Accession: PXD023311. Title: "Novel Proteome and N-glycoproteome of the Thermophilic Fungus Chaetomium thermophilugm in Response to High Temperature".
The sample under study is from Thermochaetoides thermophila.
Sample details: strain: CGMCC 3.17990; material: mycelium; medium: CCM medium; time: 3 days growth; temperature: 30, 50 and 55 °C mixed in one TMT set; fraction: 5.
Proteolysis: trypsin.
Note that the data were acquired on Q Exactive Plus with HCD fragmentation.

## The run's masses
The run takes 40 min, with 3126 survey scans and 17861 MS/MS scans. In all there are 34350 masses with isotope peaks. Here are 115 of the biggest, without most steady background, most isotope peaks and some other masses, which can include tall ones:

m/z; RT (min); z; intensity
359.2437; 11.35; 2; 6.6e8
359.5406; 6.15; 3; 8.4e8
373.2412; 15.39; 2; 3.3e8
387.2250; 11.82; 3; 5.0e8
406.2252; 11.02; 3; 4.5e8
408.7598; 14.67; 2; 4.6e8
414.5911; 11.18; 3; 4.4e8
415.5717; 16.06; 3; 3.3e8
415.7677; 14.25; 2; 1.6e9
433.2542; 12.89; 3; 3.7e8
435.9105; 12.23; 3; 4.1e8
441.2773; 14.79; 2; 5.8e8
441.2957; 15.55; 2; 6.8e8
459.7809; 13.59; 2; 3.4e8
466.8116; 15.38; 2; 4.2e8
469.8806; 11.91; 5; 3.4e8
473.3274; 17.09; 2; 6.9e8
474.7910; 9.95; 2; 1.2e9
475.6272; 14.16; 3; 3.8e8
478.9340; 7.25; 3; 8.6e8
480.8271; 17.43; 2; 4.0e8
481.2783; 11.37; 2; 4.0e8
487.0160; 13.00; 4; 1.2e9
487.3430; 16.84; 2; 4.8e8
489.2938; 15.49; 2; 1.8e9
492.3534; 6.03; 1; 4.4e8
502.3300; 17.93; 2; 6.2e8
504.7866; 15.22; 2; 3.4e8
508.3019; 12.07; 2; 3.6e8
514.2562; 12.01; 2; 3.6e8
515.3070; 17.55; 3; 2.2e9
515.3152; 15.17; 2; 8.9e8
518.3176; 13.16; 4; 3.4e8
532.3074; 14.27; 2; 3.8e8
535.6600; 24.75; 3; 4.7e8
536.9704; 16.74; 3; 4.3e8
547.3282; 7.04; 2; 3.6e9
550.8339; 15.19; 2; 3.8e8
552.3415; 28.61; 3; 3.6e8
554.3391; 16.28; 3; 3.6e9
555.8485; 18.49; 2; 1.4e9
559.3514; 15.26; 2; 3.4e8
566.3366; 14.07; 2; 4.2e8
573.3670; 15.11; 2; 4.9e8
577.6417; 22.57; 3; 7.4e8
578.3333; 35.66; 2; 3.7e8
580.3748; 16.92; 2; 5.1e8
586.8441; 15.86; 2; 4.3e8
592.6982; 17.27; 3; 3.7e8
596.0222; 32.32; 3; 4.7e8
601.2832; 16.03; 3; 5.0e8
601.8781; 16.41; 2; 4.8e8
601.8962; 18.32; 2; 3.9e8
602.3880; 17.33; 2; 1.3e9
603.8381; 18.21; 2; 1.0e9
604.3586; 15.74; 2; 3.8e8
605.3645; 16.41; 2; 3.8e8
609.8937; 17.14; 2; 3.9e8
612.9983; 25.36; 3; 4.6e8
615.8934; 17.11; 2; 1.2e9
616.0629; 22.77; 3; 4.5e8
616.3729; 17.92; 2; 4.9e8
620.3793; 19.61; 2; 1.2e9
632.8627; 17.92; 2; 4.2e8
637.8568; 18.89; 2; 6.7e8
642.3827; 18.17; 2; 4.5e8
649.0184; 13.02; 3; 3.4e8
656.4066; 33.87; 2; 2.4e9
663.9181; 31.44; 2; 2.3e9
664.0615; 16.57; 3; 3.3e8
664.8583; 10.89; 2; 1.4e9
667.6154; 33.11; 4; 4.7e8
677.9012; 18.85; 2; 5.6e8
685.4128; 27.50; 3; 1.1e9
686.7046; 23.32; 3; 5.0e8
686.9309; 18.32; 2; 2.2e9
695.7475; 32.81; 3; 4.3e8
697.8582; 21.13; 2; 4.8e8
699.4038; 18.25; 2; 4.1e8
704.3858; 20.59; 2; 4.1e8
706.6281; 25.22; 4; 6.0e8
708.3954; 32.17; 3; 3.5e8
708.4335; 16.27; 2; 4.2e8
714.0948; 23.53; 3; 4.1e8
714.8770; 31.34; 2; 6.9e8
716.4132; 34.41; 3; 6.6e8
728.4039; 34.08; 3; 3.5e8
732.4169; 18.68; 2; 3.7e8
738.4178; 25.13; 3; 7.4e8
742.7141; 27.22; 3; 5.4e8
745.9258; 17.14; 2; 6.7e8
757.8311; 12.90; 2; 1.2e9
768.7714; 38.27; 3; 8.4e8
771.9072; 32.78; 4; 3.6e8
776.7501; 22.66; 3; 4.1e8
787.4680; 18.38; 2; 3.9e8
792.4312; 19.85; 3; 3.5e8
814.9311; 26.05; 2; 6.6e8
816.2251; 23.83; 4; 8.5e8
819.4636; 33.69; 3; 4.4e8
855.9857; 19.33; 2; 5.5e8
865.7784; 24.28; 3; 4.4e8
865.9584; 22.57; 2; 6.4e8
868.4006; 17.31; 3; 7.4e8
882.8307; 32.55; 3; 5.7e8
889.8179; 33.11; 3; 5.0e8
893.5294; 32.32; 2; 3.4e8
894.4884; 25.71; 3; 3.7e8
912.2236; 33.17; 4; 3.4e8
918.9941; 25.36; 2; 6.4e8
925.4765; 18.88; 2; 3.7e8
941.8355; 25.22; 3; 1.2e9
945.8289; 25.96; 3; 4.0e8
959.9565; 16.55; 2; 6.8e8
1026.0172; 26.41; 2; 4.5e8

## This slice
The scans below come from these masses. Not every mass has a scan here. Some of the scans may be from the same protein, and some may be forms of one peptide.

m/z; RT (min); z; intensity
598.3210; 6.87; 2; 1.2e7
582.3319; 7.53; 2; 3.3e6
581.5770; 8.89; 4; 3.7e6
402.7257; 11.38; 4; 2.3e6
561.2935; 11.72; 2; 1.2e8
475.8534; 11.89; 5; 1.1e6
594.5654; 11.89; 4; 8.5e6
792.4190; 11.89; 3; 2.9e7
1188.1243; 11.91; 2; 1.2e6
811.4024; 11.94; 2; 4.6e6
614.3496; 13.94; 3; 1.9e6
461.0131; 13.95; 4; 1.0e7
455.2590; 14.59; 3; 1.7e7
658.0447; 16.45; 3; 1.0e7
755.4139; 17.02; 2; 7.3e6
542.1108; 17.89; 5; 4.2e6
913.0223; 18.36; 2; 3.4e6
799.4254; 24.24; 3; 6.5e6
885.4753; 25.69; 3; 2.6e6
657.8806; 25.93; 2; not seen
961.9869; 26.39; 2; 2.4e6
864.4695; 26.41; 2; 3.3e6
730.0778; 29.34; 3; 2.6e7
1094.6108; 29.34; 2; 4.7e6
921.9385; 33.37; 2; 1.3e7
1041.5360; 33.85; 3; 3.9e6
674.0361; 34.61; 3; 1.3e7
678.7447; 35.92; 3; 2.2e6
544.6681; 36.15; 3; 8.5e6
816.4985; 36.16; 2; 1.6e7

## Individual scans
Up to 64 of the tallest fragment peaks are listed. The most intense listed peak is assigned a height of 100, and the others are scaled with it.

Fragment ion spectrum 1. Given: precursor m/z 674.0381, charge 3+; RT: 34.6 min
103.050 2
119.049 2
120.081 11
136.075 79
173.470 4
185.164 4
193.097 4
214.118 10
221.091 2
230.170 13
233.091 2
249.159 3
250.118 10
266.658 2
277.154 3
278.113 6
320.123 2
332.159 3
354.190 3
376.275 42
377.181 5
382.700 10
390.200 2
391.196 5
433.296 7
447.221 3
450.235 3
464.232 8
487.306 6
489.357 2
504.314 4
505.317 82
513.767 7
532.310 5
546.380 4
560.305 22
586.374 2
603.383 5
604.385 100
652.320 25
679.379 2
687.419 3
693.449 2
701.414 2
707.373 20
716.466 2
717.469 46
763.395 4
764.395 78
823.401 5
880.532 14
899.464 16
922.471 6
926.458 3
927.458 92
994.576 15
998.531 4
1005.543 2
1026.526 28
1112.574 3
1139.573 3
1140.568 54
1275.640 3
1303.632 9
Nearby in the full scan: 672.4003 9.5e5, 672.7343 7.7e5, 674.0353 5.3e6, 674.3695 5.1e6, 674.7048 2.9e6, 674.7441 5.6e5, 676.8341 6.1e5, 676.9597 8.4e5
Call: [TMT6plex]-C[Carbamidomethyl]GIFGYVNYLVEK[TMT6plex], secure, 99%
Interpreted peaks: imm(F) (120.081), imm(Y) (136.075), GY-CO internal (193.097), VN internal (214.118), GY internal (221.091), tag ion (230.170), YL-CO internal (249.159), NY-CO internal (250.118), YL internal (277.154), NY internal (278.113), y1 (376.275), YVN internal (377.181), b1 (390.200), NYL internal (391.196), b2 (447.221), y2-H2O (487.306), y2 (505.317), a3 (532.310), b3 (560.305), y3-H2O (586.374), y3 (604.385), a4 (679.379), b4 (707.373), y4 (717.469), b5 (764.395), y5 (880.532), a6 (899.464), b6 (927.458), y6 (994.576), a7 (998.531), b7 (1026.526), a8 (1112.574), b8 (1140.568), a9 (1275.640), b9 (1303.632)

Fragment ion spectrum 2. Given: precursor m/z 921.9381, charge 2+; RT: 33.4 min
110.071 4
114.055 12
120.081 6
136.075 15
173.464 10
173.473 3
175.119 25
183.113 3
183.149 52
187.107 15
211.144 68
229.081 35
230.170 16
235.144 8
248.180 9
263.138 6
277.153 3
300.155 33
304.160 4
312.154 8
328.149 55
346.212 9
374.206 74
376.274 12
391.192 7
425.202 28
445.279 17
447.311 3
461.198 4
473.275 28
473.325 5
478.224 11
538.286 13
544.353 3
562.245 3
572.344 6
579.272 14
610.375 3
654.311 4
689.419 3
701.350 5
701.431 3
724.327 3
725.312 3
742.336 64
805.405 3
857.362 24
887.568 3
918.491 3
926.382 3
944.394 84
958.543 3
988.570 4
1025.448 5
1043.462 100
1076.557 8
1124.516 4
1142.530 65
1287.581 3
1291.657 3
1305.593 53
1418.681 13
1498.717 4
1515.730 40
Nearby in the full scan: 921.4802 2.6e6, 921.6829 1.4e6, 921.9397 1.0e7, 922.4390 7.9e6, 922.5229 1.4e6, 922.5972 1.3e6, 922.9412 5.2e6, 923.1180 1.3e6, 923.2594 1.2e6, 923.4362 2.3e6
Call: [Acetyl]-ADVPLYVVSDYTSSER, secure, 99%
Interpreted peaks: b1 (114.055), imm(Y) (136.075), y1 (175.119), PL-CO internal (183.149), VS internal (187.107), PL internal (211.144), b2 (229.081), YV-CO internal (235.144), YV internal (263.138), LY internal (277.153), a3 (300.155), y2 (304.160), DVP internal (312.154), b3 (328.149), PLY internal (374.206), y3 (391.192), b4 (425.202), y4-NH3 (461.198), VPLY internal (473.275), y4 (478.224), b5 (538.286), y5-NH3 (562.245), PLYVV internal (572.344), y5 (579.272), b6 (701.350), y6-H2O (724.327), y6-NH3 (725.312), y6 (742.336), y7 (857.362), y8-H2O (926.382), y8 (944.394), y9-H2O (1025.448), y9 (1043.462), y10-H2O (1124.516), y10 (1142.530), y11-H2O (1287.581), y11 (1305.593), y12 (1418.681), y13 (1515.730)

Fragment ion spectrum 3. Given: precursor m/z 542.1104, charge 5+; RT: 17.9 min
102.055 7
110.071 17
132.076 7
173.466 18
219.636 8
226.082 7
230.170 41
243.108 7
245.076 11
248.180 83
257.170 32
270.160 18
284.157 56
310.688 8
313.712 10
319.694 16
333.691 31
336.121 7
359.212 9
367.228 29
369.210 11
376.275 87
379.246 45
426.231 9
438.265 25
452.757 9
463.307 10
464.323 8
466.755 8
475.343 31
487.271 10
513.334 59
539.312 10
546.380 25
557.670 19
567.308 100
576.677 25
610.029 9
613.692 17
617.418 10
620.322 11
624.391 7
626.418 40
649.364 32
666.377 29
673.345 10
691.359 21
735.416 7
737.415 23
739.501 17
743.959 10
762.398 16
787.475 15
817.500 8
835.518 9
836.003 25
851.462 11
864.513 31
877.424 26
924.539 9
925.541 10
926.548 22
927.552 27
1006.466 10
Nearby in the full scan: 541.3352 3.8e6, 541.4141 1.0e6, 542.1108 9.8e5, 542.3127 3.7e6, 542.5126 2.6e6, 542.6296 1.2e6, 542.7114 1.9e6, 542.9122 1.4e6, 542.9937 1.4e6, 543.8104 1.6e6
Call: no reliable match
Some peaks fit a peptide that may have been co-isolated: [TMT6plex]-QFDAADEAAVK[TMT6plex], 3+, precursor 541.63. Ions: y1 (376.275), y2 (475.343), y3 (546.380), y4 (617.418), b3 (620.322), b4 (691.359), b5 (762.398), b6 (877.424), b7 (1006.466)

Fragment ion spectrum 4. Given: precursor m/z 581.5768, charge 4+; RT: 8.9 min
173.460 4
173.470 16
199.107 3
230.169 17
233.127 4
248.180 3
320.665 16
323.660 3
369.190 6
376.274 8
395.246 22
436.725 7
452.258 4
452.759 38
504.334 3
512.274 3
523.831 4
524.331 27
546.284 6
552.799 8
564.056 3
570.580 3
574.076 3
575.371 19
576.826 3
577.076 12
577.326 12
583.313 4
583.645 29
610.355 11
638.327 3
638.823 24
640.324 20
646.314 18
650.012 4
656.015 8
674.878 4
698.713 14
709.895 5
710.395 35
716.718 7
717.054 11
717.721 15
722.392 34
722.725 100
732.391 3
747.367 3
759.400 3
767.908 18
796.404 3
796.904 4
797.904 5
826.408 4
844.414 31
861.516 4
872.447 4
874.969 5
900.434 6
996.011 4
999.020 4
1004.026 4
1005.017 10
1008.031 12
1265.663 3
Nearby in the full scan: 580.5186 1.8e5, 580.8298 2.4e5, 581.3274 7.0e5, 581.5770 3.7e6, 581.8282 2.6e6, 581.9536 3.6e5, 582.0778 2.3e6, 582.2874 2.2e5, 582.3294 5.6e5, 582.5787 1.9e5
Call: [TMT6plex]-SK[TMT6plex]DDAEGDK[TMT6plex]DAQK[TMT6plex], secure, 99%
Interpreted peaks: tag ion (230.169), y1 (376.274), b3++ (395.246), b4++ (452.759), y2 (504.334), y10+++ (512.274), y5++ (524.331), b6++ (552.799), y3 (575.371), precursor-H2O++++ (577.076), precursor-NH3++++ (577.326), b10+++ (583.645), y7++ (610.355), b8++ (638.823), b12+++ (650.012), y8++ (674.878), y9++ (710.395), y10-NH3++ (759.400), y10++ (767.908), b10++ (874.969)
Further peaks fit a co-eluting peptide: [TMT6plex]-AHSDPYPTPSSAER, 3+, precursor 581.96. Ions: b4 (640.324), y6 (646.314), y8 (844.414), b6 (900.434)

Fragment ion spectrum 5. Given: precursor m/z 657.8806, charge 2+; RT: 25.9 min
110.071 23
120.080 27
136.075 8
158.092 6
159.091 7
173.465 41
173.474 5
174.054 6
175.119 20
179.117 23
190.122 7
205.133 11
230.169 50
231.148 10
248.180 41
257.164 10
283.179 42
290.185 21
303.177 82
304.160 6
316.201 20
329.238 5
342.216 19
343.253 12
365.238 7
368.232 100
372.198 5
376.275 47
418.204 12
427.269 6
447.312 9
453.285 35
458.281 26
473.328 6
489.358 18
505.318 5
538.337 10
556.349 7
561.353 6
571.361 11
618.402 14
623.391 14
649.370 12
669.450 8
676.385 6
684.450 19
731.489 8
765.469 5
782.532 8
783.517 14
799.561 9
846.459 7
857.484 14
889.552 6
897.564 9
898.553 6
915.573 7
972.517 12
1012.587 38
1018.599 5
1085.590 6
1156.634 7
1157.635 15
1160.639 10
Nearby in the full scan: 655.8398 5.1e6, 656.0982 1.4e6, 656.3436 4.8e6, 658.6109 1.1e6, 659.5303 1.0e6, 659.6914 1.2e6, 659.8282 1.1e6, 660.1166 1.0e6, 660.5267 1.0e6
Call: [TMT6plex]-LDILVNN[Deamidated]AGR, secure, 99%
Interpreted peaks: y1-NH3 (158.092), y1 (175.119), tag ion (230.169), y3 (303.177), b1 (343.253), y4 (418.204), b2 (458.281), b3 (571.361), precursor-NH3++ (649.370), b4 (684.450), b5 (783.517), y8 (857.484), b6 (897.564), y9 (972.517), b7 (1012.587)

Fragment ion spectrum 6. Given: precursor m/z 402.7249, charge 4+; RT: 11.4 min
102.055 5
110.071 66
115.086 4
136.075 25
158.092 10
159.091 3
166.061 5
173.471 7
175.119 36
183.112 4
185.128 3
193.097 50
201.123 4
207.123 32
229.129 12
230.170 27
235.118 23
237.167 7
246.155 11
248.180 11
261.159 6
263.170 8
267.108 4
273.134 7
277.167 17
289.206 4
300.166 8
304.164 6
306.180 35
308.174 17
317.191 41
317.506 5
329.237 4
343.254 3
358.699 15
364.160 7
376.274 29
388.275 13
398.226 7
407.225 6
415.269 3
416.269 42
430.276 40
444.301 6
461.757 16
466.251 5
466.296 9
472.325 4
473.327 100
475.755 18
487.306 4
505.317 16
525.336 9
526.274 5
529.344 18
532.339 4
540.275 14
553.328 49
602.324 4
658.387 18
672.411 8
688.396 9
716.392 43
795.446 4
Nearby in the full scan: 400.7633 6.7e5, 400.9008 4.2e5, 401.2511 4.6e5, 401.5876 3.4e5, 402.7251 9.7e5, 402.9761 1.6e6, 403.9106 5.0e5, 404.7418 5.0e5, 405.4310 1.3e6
Call: [TMT6plex]-SVHYPHEVIAAR, secure, 99%
Interpreted peaks: imm(E) (102.055), imm(H) (110.071), imm(Y) (136.075), y1-NH3 (158.092), y1 (175.119), IA internal (185.128), PH-CO internal (207.123), y2-NH3 (229.129), tag ion (230.170), PH internal (235.118), y2 (246.155), HE internal (267.108), b3++ (277.167), a1 (289.206), y3-NH3 (300.166), y3 (317.191), b6+++ (317.506), b4++ (358.699), PHE internal (364.160), a2 (388.275), y7++ (398.226), b5++ (407.225), b2 (416.269), y4 (430.276), b6++ (475.755), a3 (525.336), y5 (529.344), b7++ (540.275), b3 (553.328), y6 (658.387), a4 (688.396), b4 (716.392), y7 (795.446)

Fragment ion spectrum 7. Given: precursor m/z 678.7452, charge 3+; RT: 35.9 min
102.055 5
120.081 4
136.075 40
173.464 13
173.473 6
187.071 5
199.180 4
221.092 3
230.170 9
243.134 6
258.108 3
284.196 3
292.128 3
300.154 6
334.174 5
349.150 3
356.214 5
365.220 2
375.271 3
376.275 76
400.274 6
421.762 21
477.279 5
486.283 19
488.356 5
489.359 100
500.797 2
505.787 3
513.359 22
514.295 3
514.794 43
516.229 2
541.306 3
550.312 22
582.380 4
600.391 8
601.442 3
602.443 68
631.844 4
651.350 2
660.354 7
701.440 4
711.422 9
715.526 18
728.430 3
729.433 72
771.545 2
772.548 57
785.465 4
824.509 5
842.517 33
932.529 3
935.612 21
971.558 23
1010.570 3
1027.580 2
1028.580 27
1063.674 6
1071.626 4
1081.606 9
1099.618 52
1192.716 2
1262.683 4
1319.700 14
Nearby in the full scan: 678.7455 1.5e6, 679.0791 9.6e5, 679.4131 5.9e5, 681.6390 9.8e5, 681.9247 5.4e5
Call: [TMT6plex]-AVISELEGAYGLLIK[TMT6plex], secure, 99%
Interpreted peaks: imm(E) (102.055), imm(Y) (136.075), EG internal (187.071), YG internal (221.092), tag ion (230.170), EL internal (243.134), EGA internal (258.108), GLL internal (284.196), GAY internal (292.128), LEG internal (300.154), YGL internal (334.174), GAYG internal (349.150), y1 (376.275), b2 (400.274), y2 (489.359), b3 (513.359), b4-H2O (582.380), b4 (600.391), y3 (602.443), a5 (701.440), b5-H2O (711.422), y4 (715.526), b5 (729.433), y5 (772.548), b6-H2O (824.509), b6 (842.517), y6 (935.612), b7 (971.558), b8-H2O (1010.570), b8 (1028.580), y8 (1063.674), a9 (1071.626), b9-H2O (1081.606), b9 (1099.618), y9 (1192.716), b10 (1262.683), b11 (1319.700)

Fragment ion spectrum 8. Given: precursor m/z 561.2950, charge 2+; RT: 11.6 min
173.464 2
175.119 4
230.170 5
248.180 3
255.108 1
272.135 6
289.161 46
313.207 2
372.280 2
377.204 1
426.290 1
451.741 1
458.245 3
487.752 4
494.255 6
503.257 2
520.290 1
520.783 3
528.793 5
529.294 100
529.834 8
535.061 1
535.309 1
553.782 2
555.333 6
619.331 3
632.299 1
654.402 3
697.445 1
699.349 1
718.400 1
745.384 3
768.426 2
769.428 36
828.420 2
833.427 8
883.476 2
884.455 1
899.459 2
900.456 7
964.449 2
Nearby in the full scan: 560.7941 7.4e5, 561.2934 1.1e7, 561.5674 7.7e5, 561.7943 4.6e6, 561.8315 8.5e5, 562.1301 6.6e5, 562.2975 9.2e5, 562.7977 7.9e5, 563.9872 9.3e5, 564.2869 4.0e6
Call: [TMT6plex]-M[Oxidation]LEVDNR, secure, 99%
Interpreted peaks: y1 (175.119), tag ion (230.170), y2-NH3 (272.135), y2 (289.161), b1 (377.204), b2-CH4SO (426.290), y4 (503.257), precursor-CH4SO++ (529.294), b3-CH4SO (555.333), b3 (619.331), y5 (632.299), b4-CH4SO (654.402), b4 (718.400), y6 (745.384), b5-CH4SO (769.428), b5 (833.427), b6-CH4SO (883.476)

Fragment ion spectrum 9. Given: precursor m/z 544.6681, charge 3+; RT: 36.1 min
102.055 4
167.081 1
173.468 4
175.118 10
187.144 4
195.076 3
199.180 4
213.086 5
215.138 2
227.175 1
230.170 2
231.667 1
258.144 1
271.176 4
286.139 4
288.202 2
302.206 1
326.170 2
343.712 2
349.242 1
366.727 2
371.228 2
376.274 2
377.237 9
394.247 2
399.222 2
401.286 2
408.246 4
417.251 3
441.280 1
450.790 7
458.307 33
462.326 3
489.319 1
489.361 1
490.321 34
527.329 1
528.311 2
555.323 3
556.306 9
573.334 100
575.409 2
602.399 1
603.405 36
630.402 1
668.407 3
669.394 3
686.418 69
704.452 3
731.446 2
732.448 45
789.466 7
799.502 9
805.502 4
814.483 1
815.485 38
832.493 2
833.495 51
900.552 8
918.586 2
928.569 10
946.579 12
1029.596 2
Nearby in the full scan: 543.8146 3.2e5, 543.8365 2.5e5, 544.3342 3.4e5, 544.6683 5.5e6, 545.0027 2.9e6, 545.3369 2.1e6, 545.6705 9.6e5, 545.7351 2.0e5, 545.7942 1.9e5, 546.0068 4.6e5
Call: [TMT6plex]-FIIETLIN[Deamidated]GLLR, secure, 99%
Interpreted peaks: imm(E) (102.055), y1 (175.118), TL-CO internal (187.144), II-CO internal (199.180), TL internal (215.138), II internal (227.175), tag ion (230.170), y2-NH3 (271.176), IN[Deamidated]G internal (286.139), y2 (288.202), y6++ (343.712), a1 (349.242), b1 (377.237), LIN[Deamidated]G internal (399.222), y3 (401.286), y4-NH3 (441.280), y4 (458.307), a2 (462.326), b2 (490.321), y5-NH3 (556.306), y5 (573.334), a3 (575.409), b3 (603.405), y6-NH3 (669.394), y6 (686.418), a4 (704.452), b4 (732.448), y7 (799.502), a5 (805.502), b5-H2O (815.485), b5 (833.495), y8 (900.552), a6 (918.586), b6-H2O (928.569), b6 (946.579), y9 (1029.596)

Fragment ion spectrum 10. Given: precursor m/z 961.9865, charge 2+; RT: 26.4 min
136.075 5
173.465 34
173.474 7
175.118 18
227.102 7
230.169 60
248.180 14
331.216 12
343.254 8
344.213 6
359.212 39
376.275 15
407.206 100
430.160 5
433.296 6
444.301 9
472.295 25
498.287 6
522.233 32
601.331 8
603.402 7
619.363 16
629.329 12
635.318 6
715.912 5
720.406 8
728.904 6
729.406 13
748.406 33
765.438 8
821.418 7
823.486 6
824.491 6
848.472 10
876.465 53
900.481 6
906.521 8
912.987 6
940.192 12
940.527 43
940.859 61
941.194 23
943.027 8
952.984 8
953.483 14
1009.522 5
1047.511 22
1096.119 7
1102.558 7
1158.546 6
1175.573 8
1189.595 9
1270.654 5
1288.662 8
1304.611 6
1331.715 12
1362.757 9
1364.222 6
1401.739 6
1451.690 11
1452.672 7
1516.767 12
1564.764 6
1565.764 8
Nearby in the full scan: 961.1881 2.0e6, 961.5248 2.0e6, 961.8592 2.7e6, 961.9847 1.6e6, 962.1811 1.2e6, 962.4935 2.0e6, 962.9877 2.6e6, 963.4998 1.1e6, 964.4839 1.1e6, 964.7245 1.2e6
Call: [TMT6plex]-EIFEQPESVIN[Deamidated]TMR, secure, 99%
Interpreted peaks: y1 (175.118), PE internal (227.102), tag ion (230.169), a1 (331.216), b1 (359.212), y3 (407.206), a2 (444.301), b2 (472.295), y4 (522.233), b3 (619.363), y5 (635.318), a4 (720.406), b4 (748.406), y7 (821.418), a5 (848.472), b5 (876.465), precursor-H2O++ (952.984), precursor-NH3++ (953.483), y9 (1047.511), b7 (1102.558), y10-NH3 (1158.546), y10 (1175.573), b8 (1189.595), b9-H2O (1270.654), b9 (1288.662), y11 (1304.611), b10 (1401.739), y12 (1451.690), b11 (1516.767), y13 (1564.764), y13 isotope (1565.764)

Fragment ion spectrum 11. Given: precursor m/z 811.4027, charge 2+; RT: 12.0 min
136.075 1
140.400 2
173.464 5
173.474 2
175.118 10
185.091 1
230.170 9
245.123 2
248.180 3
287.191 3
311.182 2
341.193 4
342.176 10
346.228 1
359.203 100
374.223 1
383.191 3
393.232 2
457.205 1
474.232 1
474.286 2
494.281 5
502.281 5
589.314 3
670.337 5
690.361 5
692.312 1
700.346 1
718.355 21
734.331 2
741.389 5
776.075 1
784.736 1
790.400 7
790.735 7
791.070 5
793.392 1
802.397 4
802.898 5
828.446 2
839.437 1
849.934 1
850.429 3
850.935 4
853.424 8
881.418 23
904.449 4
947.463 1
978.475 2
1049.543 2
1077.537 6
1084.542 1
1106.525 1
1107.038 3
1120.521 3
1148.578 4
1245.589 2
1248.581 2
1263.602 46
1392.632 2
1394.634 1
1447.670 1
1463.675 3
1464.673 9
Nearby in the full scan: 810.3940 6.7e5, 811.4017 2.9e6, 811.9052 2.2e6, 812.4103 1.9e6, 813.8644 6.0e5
Call: [TMT6plex]-GSQSEYPVADPSR, secure, 99%
Interpreted peaks: imm(Y) (136.075), y1 (175.118), PS internal (185.091), tag ion (230.170), y2-NH3 (245.123), b1 (287.191), y3-H2O (341.193), y3-NH3 (342.176), a2 (346.228), y3 (359.203), b2 (374.223), PVAD internal (383.191), y4-NH3 (457.205), y4 (474.232), a3 (474.286), b3 (502.281), b4 (589.314), a5 (690.361), b5-H2O (700.346), b5 (718.355), y7 (741.389), precursor-H2O++ (802.397), precursor-H2O++ isotope (802.898), a6 (853.424), b6 (881.418), y8 (904.449), b7 (978.475), a8 (1049.543), b8 (1077.537), y10 (1120.521), b9 (1148.578), b10-H2O (1245.589), y11 (1248.581), b10 (1263.602)

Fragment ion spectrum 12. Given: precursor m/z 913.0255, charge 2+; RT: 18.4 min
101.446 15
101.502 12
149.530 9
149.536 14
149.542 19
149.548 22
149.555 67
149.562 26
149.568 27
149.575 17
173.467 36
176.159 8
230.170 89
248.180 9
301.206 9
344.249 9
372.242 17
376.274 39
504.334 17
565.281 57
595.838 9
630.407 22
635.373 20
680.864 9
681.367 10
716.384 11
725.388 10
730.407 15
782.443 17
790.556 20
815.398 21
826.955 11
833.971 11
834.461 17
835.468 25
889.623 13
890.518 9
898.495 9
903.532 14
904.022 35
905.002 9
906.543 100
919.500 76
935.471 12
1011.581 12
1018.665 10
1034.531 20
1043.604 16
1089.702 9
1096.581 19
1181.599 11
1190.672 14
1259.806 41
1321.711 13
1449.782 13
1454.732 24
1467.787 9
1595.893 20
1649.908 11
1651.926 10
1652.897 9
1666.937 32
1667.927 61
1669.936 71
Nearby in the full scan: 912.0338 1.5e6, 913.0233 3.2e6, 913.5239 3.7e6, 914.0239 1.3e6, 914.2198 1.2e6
Call: [TMT6plex]-GK[TMT6plex]FDHFMQK[TMT6plex], secure, 99%
Interpreted peaks: tag ion (230.170), y1 (376.274), y2 (504.334), b6++ (595.838), y3 (635.373), b8-H2O++ (716.384), b8++ (725.388), y4 (782.443), precursor-H2O++ (904.022), b4 (906.543), y5 (919.500), y6 (1034.531), b5 (1043.604), y7 (1181.599), b6 (1190.672), b7 (1321.711), b8 (1449.782)

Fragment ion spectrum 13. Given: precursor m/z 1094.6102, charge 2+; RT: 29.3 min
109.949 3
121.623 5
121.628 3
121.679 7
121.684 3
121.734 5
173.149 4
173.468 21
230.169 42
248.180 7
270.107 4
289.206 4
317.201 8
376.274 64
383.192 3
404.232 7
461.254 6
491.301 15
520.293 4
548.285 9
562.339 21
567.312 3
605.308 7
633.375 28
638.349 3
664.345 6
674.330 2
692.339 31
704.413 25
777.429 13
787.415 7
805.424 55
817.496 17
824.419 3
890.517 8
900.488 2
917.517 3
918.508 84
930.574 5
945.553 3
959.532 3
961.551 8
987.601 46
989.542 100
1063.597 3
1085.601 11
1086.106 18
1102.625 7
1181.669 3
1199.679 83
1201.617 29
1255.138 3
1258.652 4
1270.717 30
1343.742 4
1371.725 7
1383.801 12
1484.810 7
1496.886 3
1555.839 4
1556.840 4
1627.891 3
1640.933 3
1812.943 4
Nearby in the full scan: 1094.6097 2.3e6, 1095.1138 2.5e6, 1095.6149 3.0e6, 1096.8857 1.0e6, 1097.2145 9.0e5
Call: [TMT6plex]-SSGSGSLLAPN[Deamidated]GLLAAADK[TMT6plex], secure, 99%
Interpreted peaks: tag ion (230.169), PN[Deamidated]G internal (270.107), a1 (289.206), b1 (317.201), y1 (376.274), PN[Deamidated]GL internal (383.192), b2 (404.232), b3 (461.254), y2 (491.301), a4 (520.293), b4 (548.285), y3 (562.339), PN[Deamidated]GLLA internal (567.312), b5 (605.308), y4 (633.375), a6 (664.345), b6-H2O (674.330), b6 (692.339), y5 (704.413), a7 (777.429), b7-H2O (787.415), b7 (805.424), y6 (817.496), a8 (890.517), b8-H2O (900.488), b8 (918.508), y7 (930.574), a9 (961.551), y8 (987.601), b9 (989.542), precursor-H2O++ (1085.601), precursor-NH3++ (1086.106), y9 (1102.625), y10-H2O (1181.669), y10 (1199.679), b11 (1201.617), b12 (1258.652), y11 (1270.717), b13 (1371.725), y12 (1383.801), b14 (1484.810), y13 (1496.886), b15 (1555.839), b15 isotope (1556.840), y15 (1640.933), b18 (1812.943)

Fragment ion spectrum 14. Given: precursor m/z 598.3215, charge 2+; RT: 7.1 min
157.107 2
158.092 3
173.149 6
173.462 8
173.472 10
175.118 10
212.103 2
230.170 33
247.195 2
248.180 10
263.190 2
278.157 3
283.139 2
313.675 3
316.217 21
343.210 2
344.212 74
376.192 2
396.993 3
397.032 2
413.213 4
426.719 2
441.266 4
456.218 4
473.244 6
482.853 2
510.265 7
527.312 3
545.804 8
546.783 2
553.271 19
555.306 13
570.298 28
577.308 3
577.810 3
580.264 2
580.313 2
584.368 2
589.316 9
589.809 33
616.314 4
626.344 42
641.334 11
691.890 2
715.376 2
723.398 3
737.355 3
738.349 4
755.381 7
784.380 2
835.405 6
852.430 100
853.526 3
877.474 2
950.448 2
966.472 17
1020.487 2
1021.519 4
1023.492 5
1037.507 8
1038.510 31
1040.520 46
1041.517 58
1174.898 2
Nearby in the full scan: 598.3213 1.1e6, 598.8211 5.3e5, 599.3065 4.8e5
Call: [TMT6plex]-NPNAPPGSGR, secure, 99%
Interpreted peaks: y1-H2O (157.107), y1-NH3 (158.092), y1 (175.118), PN internal (212.103), tag ion (230.170), PNA internal (283.139), a1 (316.217), b1 (344.212), y4 (376.192), y9++ (426.719), b2 (441.266), y5-NH3 (456.218), y5 (473.244), a3 (527.312), y6-NH3 (553.271), b3 (555.306), y6 (570.298), precursor-H2O++ (589.316), precursor-NH3++ (589.809), b4 (626.344), y7 (641.334), b5 (723.398), y8-NH3 (738.349), y8 (755.381), y9-NH3 (835.405), y9 (852.430), b7 (877.474), b9 (1021.519)

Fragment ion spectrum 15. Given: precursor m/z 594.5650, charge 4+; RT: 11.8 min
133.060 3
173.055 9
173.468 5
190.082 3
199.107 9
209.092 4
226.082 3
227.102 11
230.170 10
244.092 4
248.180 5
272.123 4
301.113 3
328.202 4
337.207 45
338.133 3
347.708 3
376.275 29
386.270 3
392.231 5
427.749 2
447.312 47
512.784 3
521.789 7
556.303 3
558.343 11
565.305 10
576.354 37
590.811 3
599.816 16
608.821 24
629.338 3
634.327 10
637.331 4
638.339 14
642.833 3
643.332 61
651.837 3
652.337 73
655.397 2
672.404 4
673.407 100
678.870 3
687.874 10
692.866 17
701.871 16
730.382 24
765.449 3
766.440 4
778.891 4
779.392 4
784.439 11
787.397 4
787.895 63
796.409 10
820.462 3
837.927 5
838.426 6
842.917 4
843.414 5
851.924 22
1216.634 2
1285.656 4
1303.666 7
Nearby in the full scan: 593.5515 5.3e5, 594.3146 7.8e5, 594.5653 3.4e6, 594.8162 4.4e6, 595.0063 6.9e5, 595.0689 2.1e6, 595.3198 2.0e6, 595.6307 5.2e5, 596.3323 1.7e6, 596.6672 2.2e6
Call: [TMT6plex]-RPLEETSSSSVGDQPEAK[TMT6plex], secure, 99%
Interpreted peaks: GD internal (173.055), PE-CO internal (199.107), PE-H2O internal (209.092), PE internal (227.102), tag ion (230.170), DQ internal (244.092), VGD internal (272.123), GDQ internal (301.113), y4-H2O++ (328.202), y4++ (337.207), y1 (376.275), b1 (386.270), y5-H2O++ (392.231), b5++ (427.749), y2 (447.312), b7-H2O++ (512.784), b7++ (521.789), b8-H2O++ (556.303), y3-H2O (558.343), b8++ (565.305), y3 (576.354), b9-H2O++ (599.816), b9++ (608.821), b10-H2O++ (643.332), b10++ (652.337), y4-H2O (655.397), y4 (673.407), b11-H2O++ (692.866), b11++ (701.871), b12++ (730.382), b13-H2O++ (778.891), b13-H2O++ isotope (779.392), y5-NH3 (784.439), b13++ (787.895), b14-H2O++ (842.917), b14-NH3++ (843.414), b14++ (851.924), b9 (1216.634), b10-H2O (1285.656), b10 (1303.666)

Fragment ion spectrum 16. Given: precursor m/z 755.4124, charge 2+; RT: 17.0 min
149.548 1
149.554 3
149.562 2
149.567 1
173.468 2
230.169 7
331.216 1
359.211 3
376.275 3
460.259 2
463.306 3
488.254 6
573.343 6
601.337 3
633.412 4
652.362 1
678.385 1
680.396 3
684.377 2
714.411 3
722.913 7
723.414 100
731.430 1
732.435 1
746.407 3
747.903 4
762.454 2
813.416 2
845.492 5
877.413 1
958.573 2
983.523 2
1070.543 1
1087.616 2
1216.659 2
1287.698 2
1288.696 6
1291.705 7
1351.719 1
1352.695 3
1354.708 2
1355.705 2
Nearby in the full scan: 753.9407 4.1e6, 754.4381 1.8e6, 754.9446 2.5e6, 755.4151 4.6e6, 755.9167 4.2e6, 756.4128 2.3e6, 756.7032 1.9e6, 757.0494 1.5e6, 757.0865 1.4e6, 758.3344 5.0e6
Call: [TMT6plex]-EEIM[Oxidation]EGLSK[TMT6plex], secure, 99%
Interpreted peaks: tag ion (230.169), a1 (331.216), b1 (359.211), y1 (376.275), a2 (460.259), y2 (463.306), b2 (488.254), a3 (573.343), b3 (601.337), y4 (633.412), b4-CH4SO (684.377), precursor-CH4SO++ (723.414), precursor-H2O++ (746.407), y5 (762.454), b5-CH4SO (813.416), y6-CH4SO (845.492), b5 (877.413), y7-CH4SO (958.573), b7-CH4SO (983.523), y8-CH4SO (1087.616)

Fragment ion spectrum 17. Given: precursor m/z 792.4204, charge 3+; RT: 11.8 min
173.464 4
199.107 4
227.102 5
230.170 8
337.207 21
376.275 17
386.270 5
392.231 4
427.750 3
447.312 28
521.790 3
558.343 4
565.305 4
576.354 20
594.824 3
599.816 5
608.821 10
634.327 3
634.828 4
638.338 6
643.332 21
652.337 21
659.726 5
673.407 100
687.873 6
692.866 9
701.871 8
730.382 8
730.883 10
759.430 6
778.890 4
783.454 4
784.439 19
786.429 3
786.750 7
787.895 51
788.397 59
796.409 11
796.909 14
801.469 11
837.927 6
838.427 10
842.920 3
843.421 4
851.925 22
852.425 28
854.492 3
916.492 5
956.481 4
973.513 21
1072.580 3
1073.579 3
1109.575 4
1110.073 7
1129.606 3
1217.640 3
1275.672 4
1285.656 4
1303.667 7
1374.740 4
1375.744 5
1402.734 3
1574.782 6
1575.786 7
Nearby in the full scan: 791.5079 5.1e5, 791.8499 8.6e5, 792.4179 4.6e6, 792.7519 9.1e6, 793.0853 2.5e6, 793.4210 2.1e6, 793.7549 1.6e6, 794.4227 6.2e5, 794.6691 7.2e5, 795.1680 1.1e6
The same neutral mass as scan 15, at another charge and at about the same time. Recurring here: scan 15's b12++, b13++, b14++, y1, y2, y3, y4 and y4++.
Call: [TMT6plex]-RPLEETSSSSVGDQPEAK[TMT6plex], secure, 99%
Interpreted peaks: PE-CO internal (199.107), PE internal (227.102), tag ion (230.170), y4++ (337.207), y1 (376.275), b1 (386.270), y5-H2O++ (392.231), b5++ (427.750), y2 (447.312), b7++ (521.790), y3-H2O (558.343), b8++ (565.305), y3 (576.354), b9-H2O++ (599.816), b9++ (608.821), b10-H2O++ (643.332), b10++ (652.337), y4 (673.407), b11-H2O++ (692.866), b11++ (701.871), b12++ (730.382), b12++ isotope (730.883), b13-H2O++ (778.890), y5-H2O (783.454), y5-NH3 (784.439), precursor-NH3+++ (786.750), b13++ (787.895), b13++ isotope (788.397), y5 (801.469), b14-H2O++ (842.920), b14-H2O++ isotope (843.421), b14++ (851.925), b14++ isotope (852.425), b5 (854.492), y6 (916.492), y7-NH3 (956.481), y7 (973.513), y8 (1072.580), y8 isotope (1073.579), b8 (1129.606), a10 (1275.672), b10-H2O (1285.656), b10 (1303.667), a11 (1374.740), a11 isotope (1375.744), b11 (1402.734), b13 (1574.782), b13 isotope (1575.786)

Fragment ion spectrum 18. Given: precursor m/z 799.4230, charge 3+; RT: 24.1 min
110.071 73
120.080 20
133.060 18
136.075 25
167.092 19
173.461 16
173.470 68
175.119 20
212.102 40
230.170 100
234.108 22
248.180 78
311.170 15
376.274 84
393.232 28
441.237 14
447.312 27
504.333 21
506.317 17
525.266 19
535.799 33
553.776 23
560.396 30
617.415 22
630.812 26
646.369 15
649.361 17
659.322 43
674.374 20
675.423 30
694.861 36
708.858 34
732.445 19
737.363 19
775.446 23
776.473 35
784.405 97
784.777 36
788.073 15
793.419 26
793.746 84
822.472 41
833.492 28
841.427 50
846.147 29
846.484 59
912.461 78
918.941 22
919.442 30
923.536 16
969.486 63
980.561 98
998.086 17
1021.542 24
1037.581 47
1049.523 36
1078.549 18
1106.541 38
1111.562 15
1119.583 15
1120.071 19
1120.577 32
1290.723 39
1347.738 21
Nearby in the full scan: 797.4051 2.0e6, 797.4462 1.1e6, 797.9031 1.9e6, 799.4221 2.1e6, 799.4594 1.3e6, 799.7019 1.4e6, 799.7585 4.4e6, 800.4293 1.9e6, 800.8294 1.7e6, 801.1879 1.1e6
Call: [TMT6plex]-YIYDQH[Carbamidomethyl]PNVGFTDLAK[TMT6plex], uncertain, 40%; [TMT6plex]-YIYD[Carbamidomethyl]QHPNVGFTDLAK[TMT6plex], outside chance, 15%
Interpreted peaks, taking the likeliest candidate: imm(H) (110.071), imm(F) (120.080), imm(Y) (136.075), PN internal (212.102), tag ion (230.170), PNV internal (311.170), y1 (376.274), b1 (393.232), y2 (447.312), b2 (506.317), b6++ (553.776), y3 (560.396), b8++ (659.322), y4 (675.423), b9++ (708.858), b10++ (737.363), y5 (776.473), b4 (784.405), precursor-H2O+++ (793.419), precursor-NH3+++ (793.746), b5 (912.461), b13++ (918.941), b13++ isotope (919.442), y6 (923.536), y7 (980.561), a6 (1078.549), b6 (1106.541), y10 (1290.723)

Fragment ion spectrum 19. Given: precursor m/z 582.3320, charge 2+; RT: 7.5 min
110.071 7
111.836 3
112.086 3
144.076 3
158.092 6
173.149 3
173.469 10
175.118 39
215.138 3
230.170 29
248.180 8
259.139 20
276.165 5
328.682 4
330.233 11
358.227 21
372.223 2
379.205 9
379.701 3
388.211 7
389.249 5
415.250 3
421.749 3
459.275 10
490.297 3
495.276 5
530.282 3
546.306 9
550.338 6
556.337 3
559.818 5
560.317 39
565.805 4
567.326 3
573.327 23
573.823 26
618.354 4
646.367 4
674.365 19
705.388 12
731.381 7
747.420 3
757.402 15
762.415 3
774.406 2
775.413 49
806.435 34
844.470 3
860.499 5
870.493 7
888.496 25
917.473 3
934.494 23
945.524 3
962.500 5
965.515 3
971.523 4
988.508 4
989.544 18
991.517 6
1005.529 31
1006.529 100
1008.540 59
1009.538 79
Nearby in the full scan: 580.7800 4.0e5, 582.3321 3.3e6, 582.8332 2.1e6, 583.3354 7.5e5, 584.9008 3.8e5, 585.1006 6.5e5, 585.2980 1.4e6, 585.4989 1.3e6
Call: [TMT6plex]-QTSQTITR, secure, 99%
Interpreted peaks: imm(R-NH3) (112.086), y1-NH3 (158.092), y1 (175.118), TI internal (215.138), tag ion (230.170), y2-NH3 (259.139), y2 (276.165), a1 (330.233), b1 (358.227), y3-NH3 (372.223), y3 (389.249), b2 (459.275), y4 (490.297), b3 (546.306), precursor-H2O++ (573.327), precursor-NH3++ (573.823), y5 (618.354), a4 (646.367), b4 (674.365), y6 (705.388), a5 (747.420), b5-H2O (757.402), b5 (775.413), y7 (806.435), a6 (860.499), b6-H2O (870.493), b6 (888.496), b7 (989.544)

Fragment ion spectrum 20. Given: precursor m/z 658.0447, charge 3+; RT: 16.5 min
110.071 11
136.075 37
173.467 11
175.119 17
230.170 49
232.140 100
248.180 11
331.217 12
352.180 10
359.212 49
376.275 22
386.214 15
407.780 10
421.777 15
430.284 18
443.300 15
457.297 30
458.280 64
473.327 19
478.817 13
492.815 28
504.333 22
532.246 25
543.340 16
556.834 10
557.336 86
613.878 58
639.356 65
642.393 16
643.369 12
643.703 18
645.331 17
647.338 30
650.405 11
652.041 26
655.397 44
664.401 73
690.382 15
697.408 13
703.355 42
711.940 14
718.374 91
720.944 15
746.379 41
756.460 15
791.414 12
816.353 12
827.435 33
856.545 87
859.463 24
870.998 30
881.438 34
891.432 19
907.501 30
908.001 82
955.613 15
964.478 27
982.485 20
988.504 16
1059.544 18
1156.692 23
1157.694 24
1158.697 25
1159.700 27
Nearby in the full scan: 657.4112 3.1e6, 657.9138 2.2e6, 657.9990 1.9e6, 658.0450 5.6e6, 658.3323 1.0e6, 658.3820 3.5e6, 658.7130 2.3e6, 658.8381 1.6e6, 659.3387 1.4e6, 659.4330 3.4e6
Call: [TMT6plex]-K[TMT6plex]GPTAAELTIANDGR, secure, 99%
Interpreted peaks: y1 (175.119), tag ion (230.170), y2 (232.140), b4++ (421.777), b5++ (457.297), b6++ (492.815), y5 (532.246), b7++ (557.336), b8++ (613.878), y6 (645.331), precursor-H2O+++ (652.041), b9-H2O++ (655.397), b9++ (664.401), b10-H2O++ (711.940), b10++ (720.944), y7 (746.379), b11++ (756.460), y8 (859.463), b13++ (870.998), y9 (988.504), y10 (1059.544)

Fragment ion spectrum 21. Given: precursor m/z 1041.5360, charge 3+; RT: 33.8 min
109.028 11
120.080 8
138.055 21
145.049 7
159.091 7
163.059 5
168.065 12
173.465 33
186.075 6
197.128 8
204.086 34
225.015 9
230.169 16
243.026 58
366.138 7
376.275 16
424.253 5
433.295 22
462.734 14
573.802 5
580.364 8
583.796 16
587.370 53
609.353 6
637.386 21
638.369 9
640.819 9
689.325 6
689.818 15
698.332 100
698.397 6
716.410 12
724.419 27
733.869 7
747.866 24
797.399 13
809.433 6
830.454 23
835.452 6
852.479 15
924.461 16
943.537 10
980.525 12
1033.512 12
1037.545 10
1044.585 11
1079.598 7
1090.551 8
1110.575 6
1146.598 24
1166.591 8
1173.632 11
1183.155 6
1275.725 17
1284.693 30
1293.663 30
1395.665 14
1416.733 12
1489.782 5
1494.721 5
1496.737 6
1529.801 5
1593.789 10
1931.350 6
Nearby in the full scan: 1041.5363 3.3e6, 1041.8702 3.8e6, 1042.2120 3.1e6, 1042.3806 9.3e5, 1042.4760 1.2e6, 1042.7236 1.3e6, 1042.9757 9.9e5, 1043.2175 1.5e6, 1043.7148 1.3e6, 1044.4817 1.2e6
Call: [TMT6plex]-IHEAEDLENDVVIGWETLNEPNK[TMT6plex], secure, 99%
Interpreted peaks: imm(W) (159.091), tag ion (230.169), y1 (376.275), b6++ (462.734), b8++ (583.796), y3 (587.370), b3 (609.353), b9++ (640.819), b10-H2O++ (689.325), b10-NH3++ (689.818), b10++ (698.332), y4-H2O (698.397), y4 (716.410), b11++ (747.866), b12++ (797.399), b5 (809.433), y5 (830.454), b6 (924.461), y6 (943.537), b7 (1037.545), y7 (1044.585), b8 (1166.591), y8 (1173.632), b10 (1395.665), y10 (1416.733), b11 (1494.721), y11 (1529.801), b12 (1593.789)

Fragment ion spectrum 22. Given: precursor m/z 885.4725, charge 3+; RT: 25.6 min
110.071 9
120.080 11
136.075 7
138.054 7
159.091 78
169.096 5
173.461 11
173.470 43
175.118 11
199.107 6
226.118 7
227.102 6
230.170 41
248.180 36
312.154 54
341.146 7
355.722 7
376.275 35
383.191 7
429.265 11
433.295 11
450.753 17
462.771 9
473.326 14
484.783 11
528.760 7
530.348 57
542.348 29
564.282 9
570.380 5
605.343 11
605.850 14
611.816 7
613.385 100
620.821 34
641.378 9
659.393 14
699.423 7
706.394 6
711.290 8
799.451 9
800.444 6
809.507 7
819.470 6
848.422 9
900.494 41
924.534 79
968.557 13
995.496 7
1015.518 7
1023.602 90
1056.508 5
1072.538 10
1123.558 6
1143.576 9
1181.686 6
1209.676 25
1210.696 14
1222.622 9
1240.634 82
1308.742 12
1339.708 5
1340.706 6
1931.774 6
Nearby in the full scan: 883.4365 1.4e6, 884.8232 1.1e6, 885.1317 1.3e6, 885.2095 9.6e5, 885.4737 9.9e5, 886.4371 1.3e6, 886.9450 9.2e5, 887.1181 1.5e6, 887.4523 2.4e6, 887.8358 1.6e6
Call: none found

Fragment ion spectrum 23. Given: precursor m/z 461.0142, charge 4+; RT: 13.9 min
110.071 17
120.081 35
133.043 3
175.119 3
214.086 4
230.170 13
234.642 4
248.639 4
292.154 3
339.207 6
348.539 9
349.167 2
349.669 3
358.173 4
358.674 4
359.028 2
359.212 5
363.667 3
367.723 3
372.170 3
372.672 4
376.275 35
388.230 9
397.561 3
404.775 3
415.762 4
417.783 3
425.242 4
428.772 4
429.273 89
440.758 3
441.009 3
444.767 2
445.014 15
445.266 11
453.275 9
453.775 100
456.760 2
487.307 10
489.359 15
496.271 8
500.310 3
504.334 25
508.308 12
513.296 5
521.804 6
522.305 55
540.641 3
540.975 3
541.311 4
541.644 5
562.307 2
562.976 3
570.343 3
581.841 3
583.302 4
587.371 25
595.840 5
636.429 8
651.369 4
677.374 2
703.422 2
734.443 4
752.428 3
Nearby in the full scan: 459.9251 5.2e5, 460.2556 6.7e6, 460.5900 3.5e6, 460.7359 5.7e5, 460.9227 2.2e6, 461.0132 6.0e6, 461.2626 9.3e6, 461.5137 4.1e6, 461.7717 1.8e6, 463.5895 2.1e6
Against scan 12, this peptide measures about 15.99 Da heavier. Recurring here: that scan's b6++, y1 and y2. Moved by the same mass: scan 12's y3 to 651.369.
Call: [TMT6plex]-GK[TMT6plex]FDHFM[Oxidation]QK[TMT6plex], probable, 95%
Interpreted peaks: imm(H) (110.071), imm(F) (120.081), tag ion (230.170), b5+++ (348.539), y1 (376.275), b6+++ (397.561), b4-H2O++ (444.767), precursor-CH4SO++++ (445.014), b4-NH3++ (445.266), b4++ (453.775), precursor-NH3++++ (456.760), y2-NH3 (487.307), y2 (504.334), b5-H2O++ (513.296), b5++ (522.305), y3-CH4SO (587.371), b6++ (595.840), y3 (651.369), y4-CH4SO (734.443)

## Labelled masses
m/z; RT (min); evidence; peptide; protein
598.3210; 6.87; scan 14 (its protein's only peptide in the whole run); [TMT6plex]-NPNAPPGSGR; non-specific serine/threonine protein kinase (G0S6P6) (rests on one peptide)
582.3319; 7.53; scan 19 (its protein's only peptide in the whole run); [TMT6plex]-QTSQTITR; Ubiquitin-like domain-containing protein (G0SGZ2) (rests on one peptide)
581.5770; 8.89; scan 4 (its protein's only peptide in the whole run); [TMT6plex]-SK[TMT6plex]DDAEGDK[TMT6plex]DAQK[TMT6plex]; non-specific serine/threonine protein kinase (G0RZT6) (rests on one peptide)
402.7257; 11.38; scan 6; [TMT6plex]-SVHYPHEVIAAR; glutamine--fructose-6-phosphate transaminase (isomerizing) (G0RZP9)
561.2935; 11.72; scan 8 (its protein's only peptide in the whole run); [TMT6plex]-M[Oxidation]LEVDNR; Cytochrome c oxidase subunit 2 (G1DJA1) (rests on one peptide)
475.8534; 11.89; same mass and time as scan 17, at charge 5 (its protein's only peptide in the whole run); [TMT6plex]-RPLEETSSSSVGDQPEAK[TMT6plex]; Putative pab1-binding protein (G0SF74) (rests on one peptide)
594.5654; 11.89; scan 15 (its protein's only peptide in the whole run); [TMT6plex]-RPLEETSSSSVGDQPEAK[TMT6plex]; Putative pab1-binding protein (G0SF74) (rests on one peptide)
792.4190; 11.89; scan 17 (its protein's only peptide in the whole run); [TMT6plex]-RPLEETSSSSVGDQPEAK[TMT6plex]; Putative pab1-binding protein (G0SF74) (rests on one peptide)
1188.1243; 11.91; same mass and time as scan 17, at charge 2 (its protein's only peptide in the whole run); [TMT6plex]-RPLEETSSSSVGDQPEAK[TMT6plex]; Putative pab1-binding protein (G0SF74) (rests on one peptide)
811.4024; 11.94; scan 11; [TMT6plex]-GSQSEYPVADPSR; SWR1-complex protein 3 domain-containing protein (G0S2Q0)
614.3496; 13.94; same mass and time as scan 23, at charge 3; [TMT6plex]-GK[TMT6plex]FDHFM[Oxidation]QK[TMT6plex]; glutamine--fructose-6-phosphate transaminase (isomerizing) (G0RZP9)
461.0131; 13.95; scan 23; [TMT6plex]-GK[TMT6plex]FDHFM[Oxidation]QK[TMT6plex]; glutamine--fructose-6-phosphate transaminase (isomerizing) (G0RZP9)
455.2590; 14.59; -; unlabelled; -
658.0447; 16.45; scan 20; [TMT6plex]-K[TMT6plex]GPTAAELTIANDGR; SWR1-complex protein 3 domain-containing protein (G0S2Q0)
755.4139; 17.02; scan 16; [TMT6plex]-EEIM[Oxidation]EGLSK[TMT6plex]; glutamine--fructose-6-phosphate transaminase (isomerizing) (G0RZP9)
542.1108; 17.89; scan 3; unlabelled; -
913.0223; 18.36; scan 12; [TMT6plex]-GK[TMT6plex]FDHFMQK[TMT6plex]; glutamine--fructose-6-phosphate transaminase (isomerizing) (G0RZP9)
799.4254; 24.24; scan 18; [TMT6plex]-YIYDQH[Carbamidomethyl]PNVGFTDLAK[TMT6plex] (only a guess); glutamine--fructose-6-phosphate transaminase (isomerizing) (G0RZP9), if the peptide is right
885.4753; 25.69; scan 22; unlabelled; -
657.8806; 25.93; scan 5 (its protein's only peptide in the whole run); [TMT6plex]-LDILVNN[Deamidated]AGR; Acylglycerone-phosphate reductase-like protein (G0S7W7) (rests on one peptide)
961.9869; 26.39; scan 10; [TMT6plex]-EIFEQPESVIN[Deamidated]TMR; glutamine--fructose-6-phosphate transaminase (isomerizing) (G0RZP9)
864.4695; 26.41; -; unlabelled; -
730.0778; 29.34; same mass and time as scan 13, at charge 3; [TMT6plex]-SSGSGSLLAPN[Deamidated]GLLAAADK[TMT6plex]; glutamine--fructose-6-phosphate transaminase (isomerizing) (G0RZP9)
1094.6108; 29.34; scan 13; [TMT6plex]-SSGSGSLLAPN[Deamidated]GLLAAADK[TMT6plex]; glutamine--fructose-6-phosphate transaminase (isomerizing) (G0RZP9)
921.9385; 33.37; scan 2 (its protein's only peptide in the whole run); [Acetyl]-ADVPLYVVSDYTSSER; CAP-Gly domain-containing protein (G0S014) (rests on one peptide)
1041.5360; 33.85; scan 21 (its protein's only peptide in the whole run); [TMT6plex]-IHEAEDLENDVVIGWETLNEPNK[TMT6plex]; Hydrolase-like protein (G0S2A8) (rests on one peptide)
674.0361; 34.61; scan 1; [TMT6plex]-C[Carbamidomethyl]GIFGYVNYLVEK[TMT6plex]; glutamine--fructose-6-phosphate transaminase (isomerizing) (G0RZP9)
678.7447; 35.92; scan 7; [TMT6plex]-AVISELEGAYGLLIK[TMT6plex]; glutamine--fructose-6-phosphate transaminase (isomerizing) (G0RZP9)
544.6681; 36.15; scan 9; [TMT6plex]-FIIETLIN[Deamidated]GLLR; glutamine--fructose-6-phosphate transaminase (isomerizing) (G0RZP9)
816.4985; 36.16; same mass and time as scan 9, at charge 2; [TMT6plex]-FIIETLIN[Deamidated]GLLR; glutamine--fructose-6-phosphate transaminase (isomerizing) (G0RZP9)

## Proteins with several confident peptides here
- Scans 1, 6, 7, 9, 10, 12, 13, 16 and 23: 8 peptides of glutamine--fructose-6-phosphate transaminase (isomerizing) (CTHT_0003740, G0RZP9, Chaetomium thermophilum). These scans cover residues 51-63, 67-78, 215-241, 286-304, 389-411 and 574-582 of its 752 residues. Scan 18 may belong here too.
- Scans 11 and 20: 2 peptides of SWR1-complex protein 3 domain-containing protein (CTHT_0018040, G0S2Q0, Chaetomium thermophilum). These scans cover residues 397-411 and 596-608 of its 780 residues.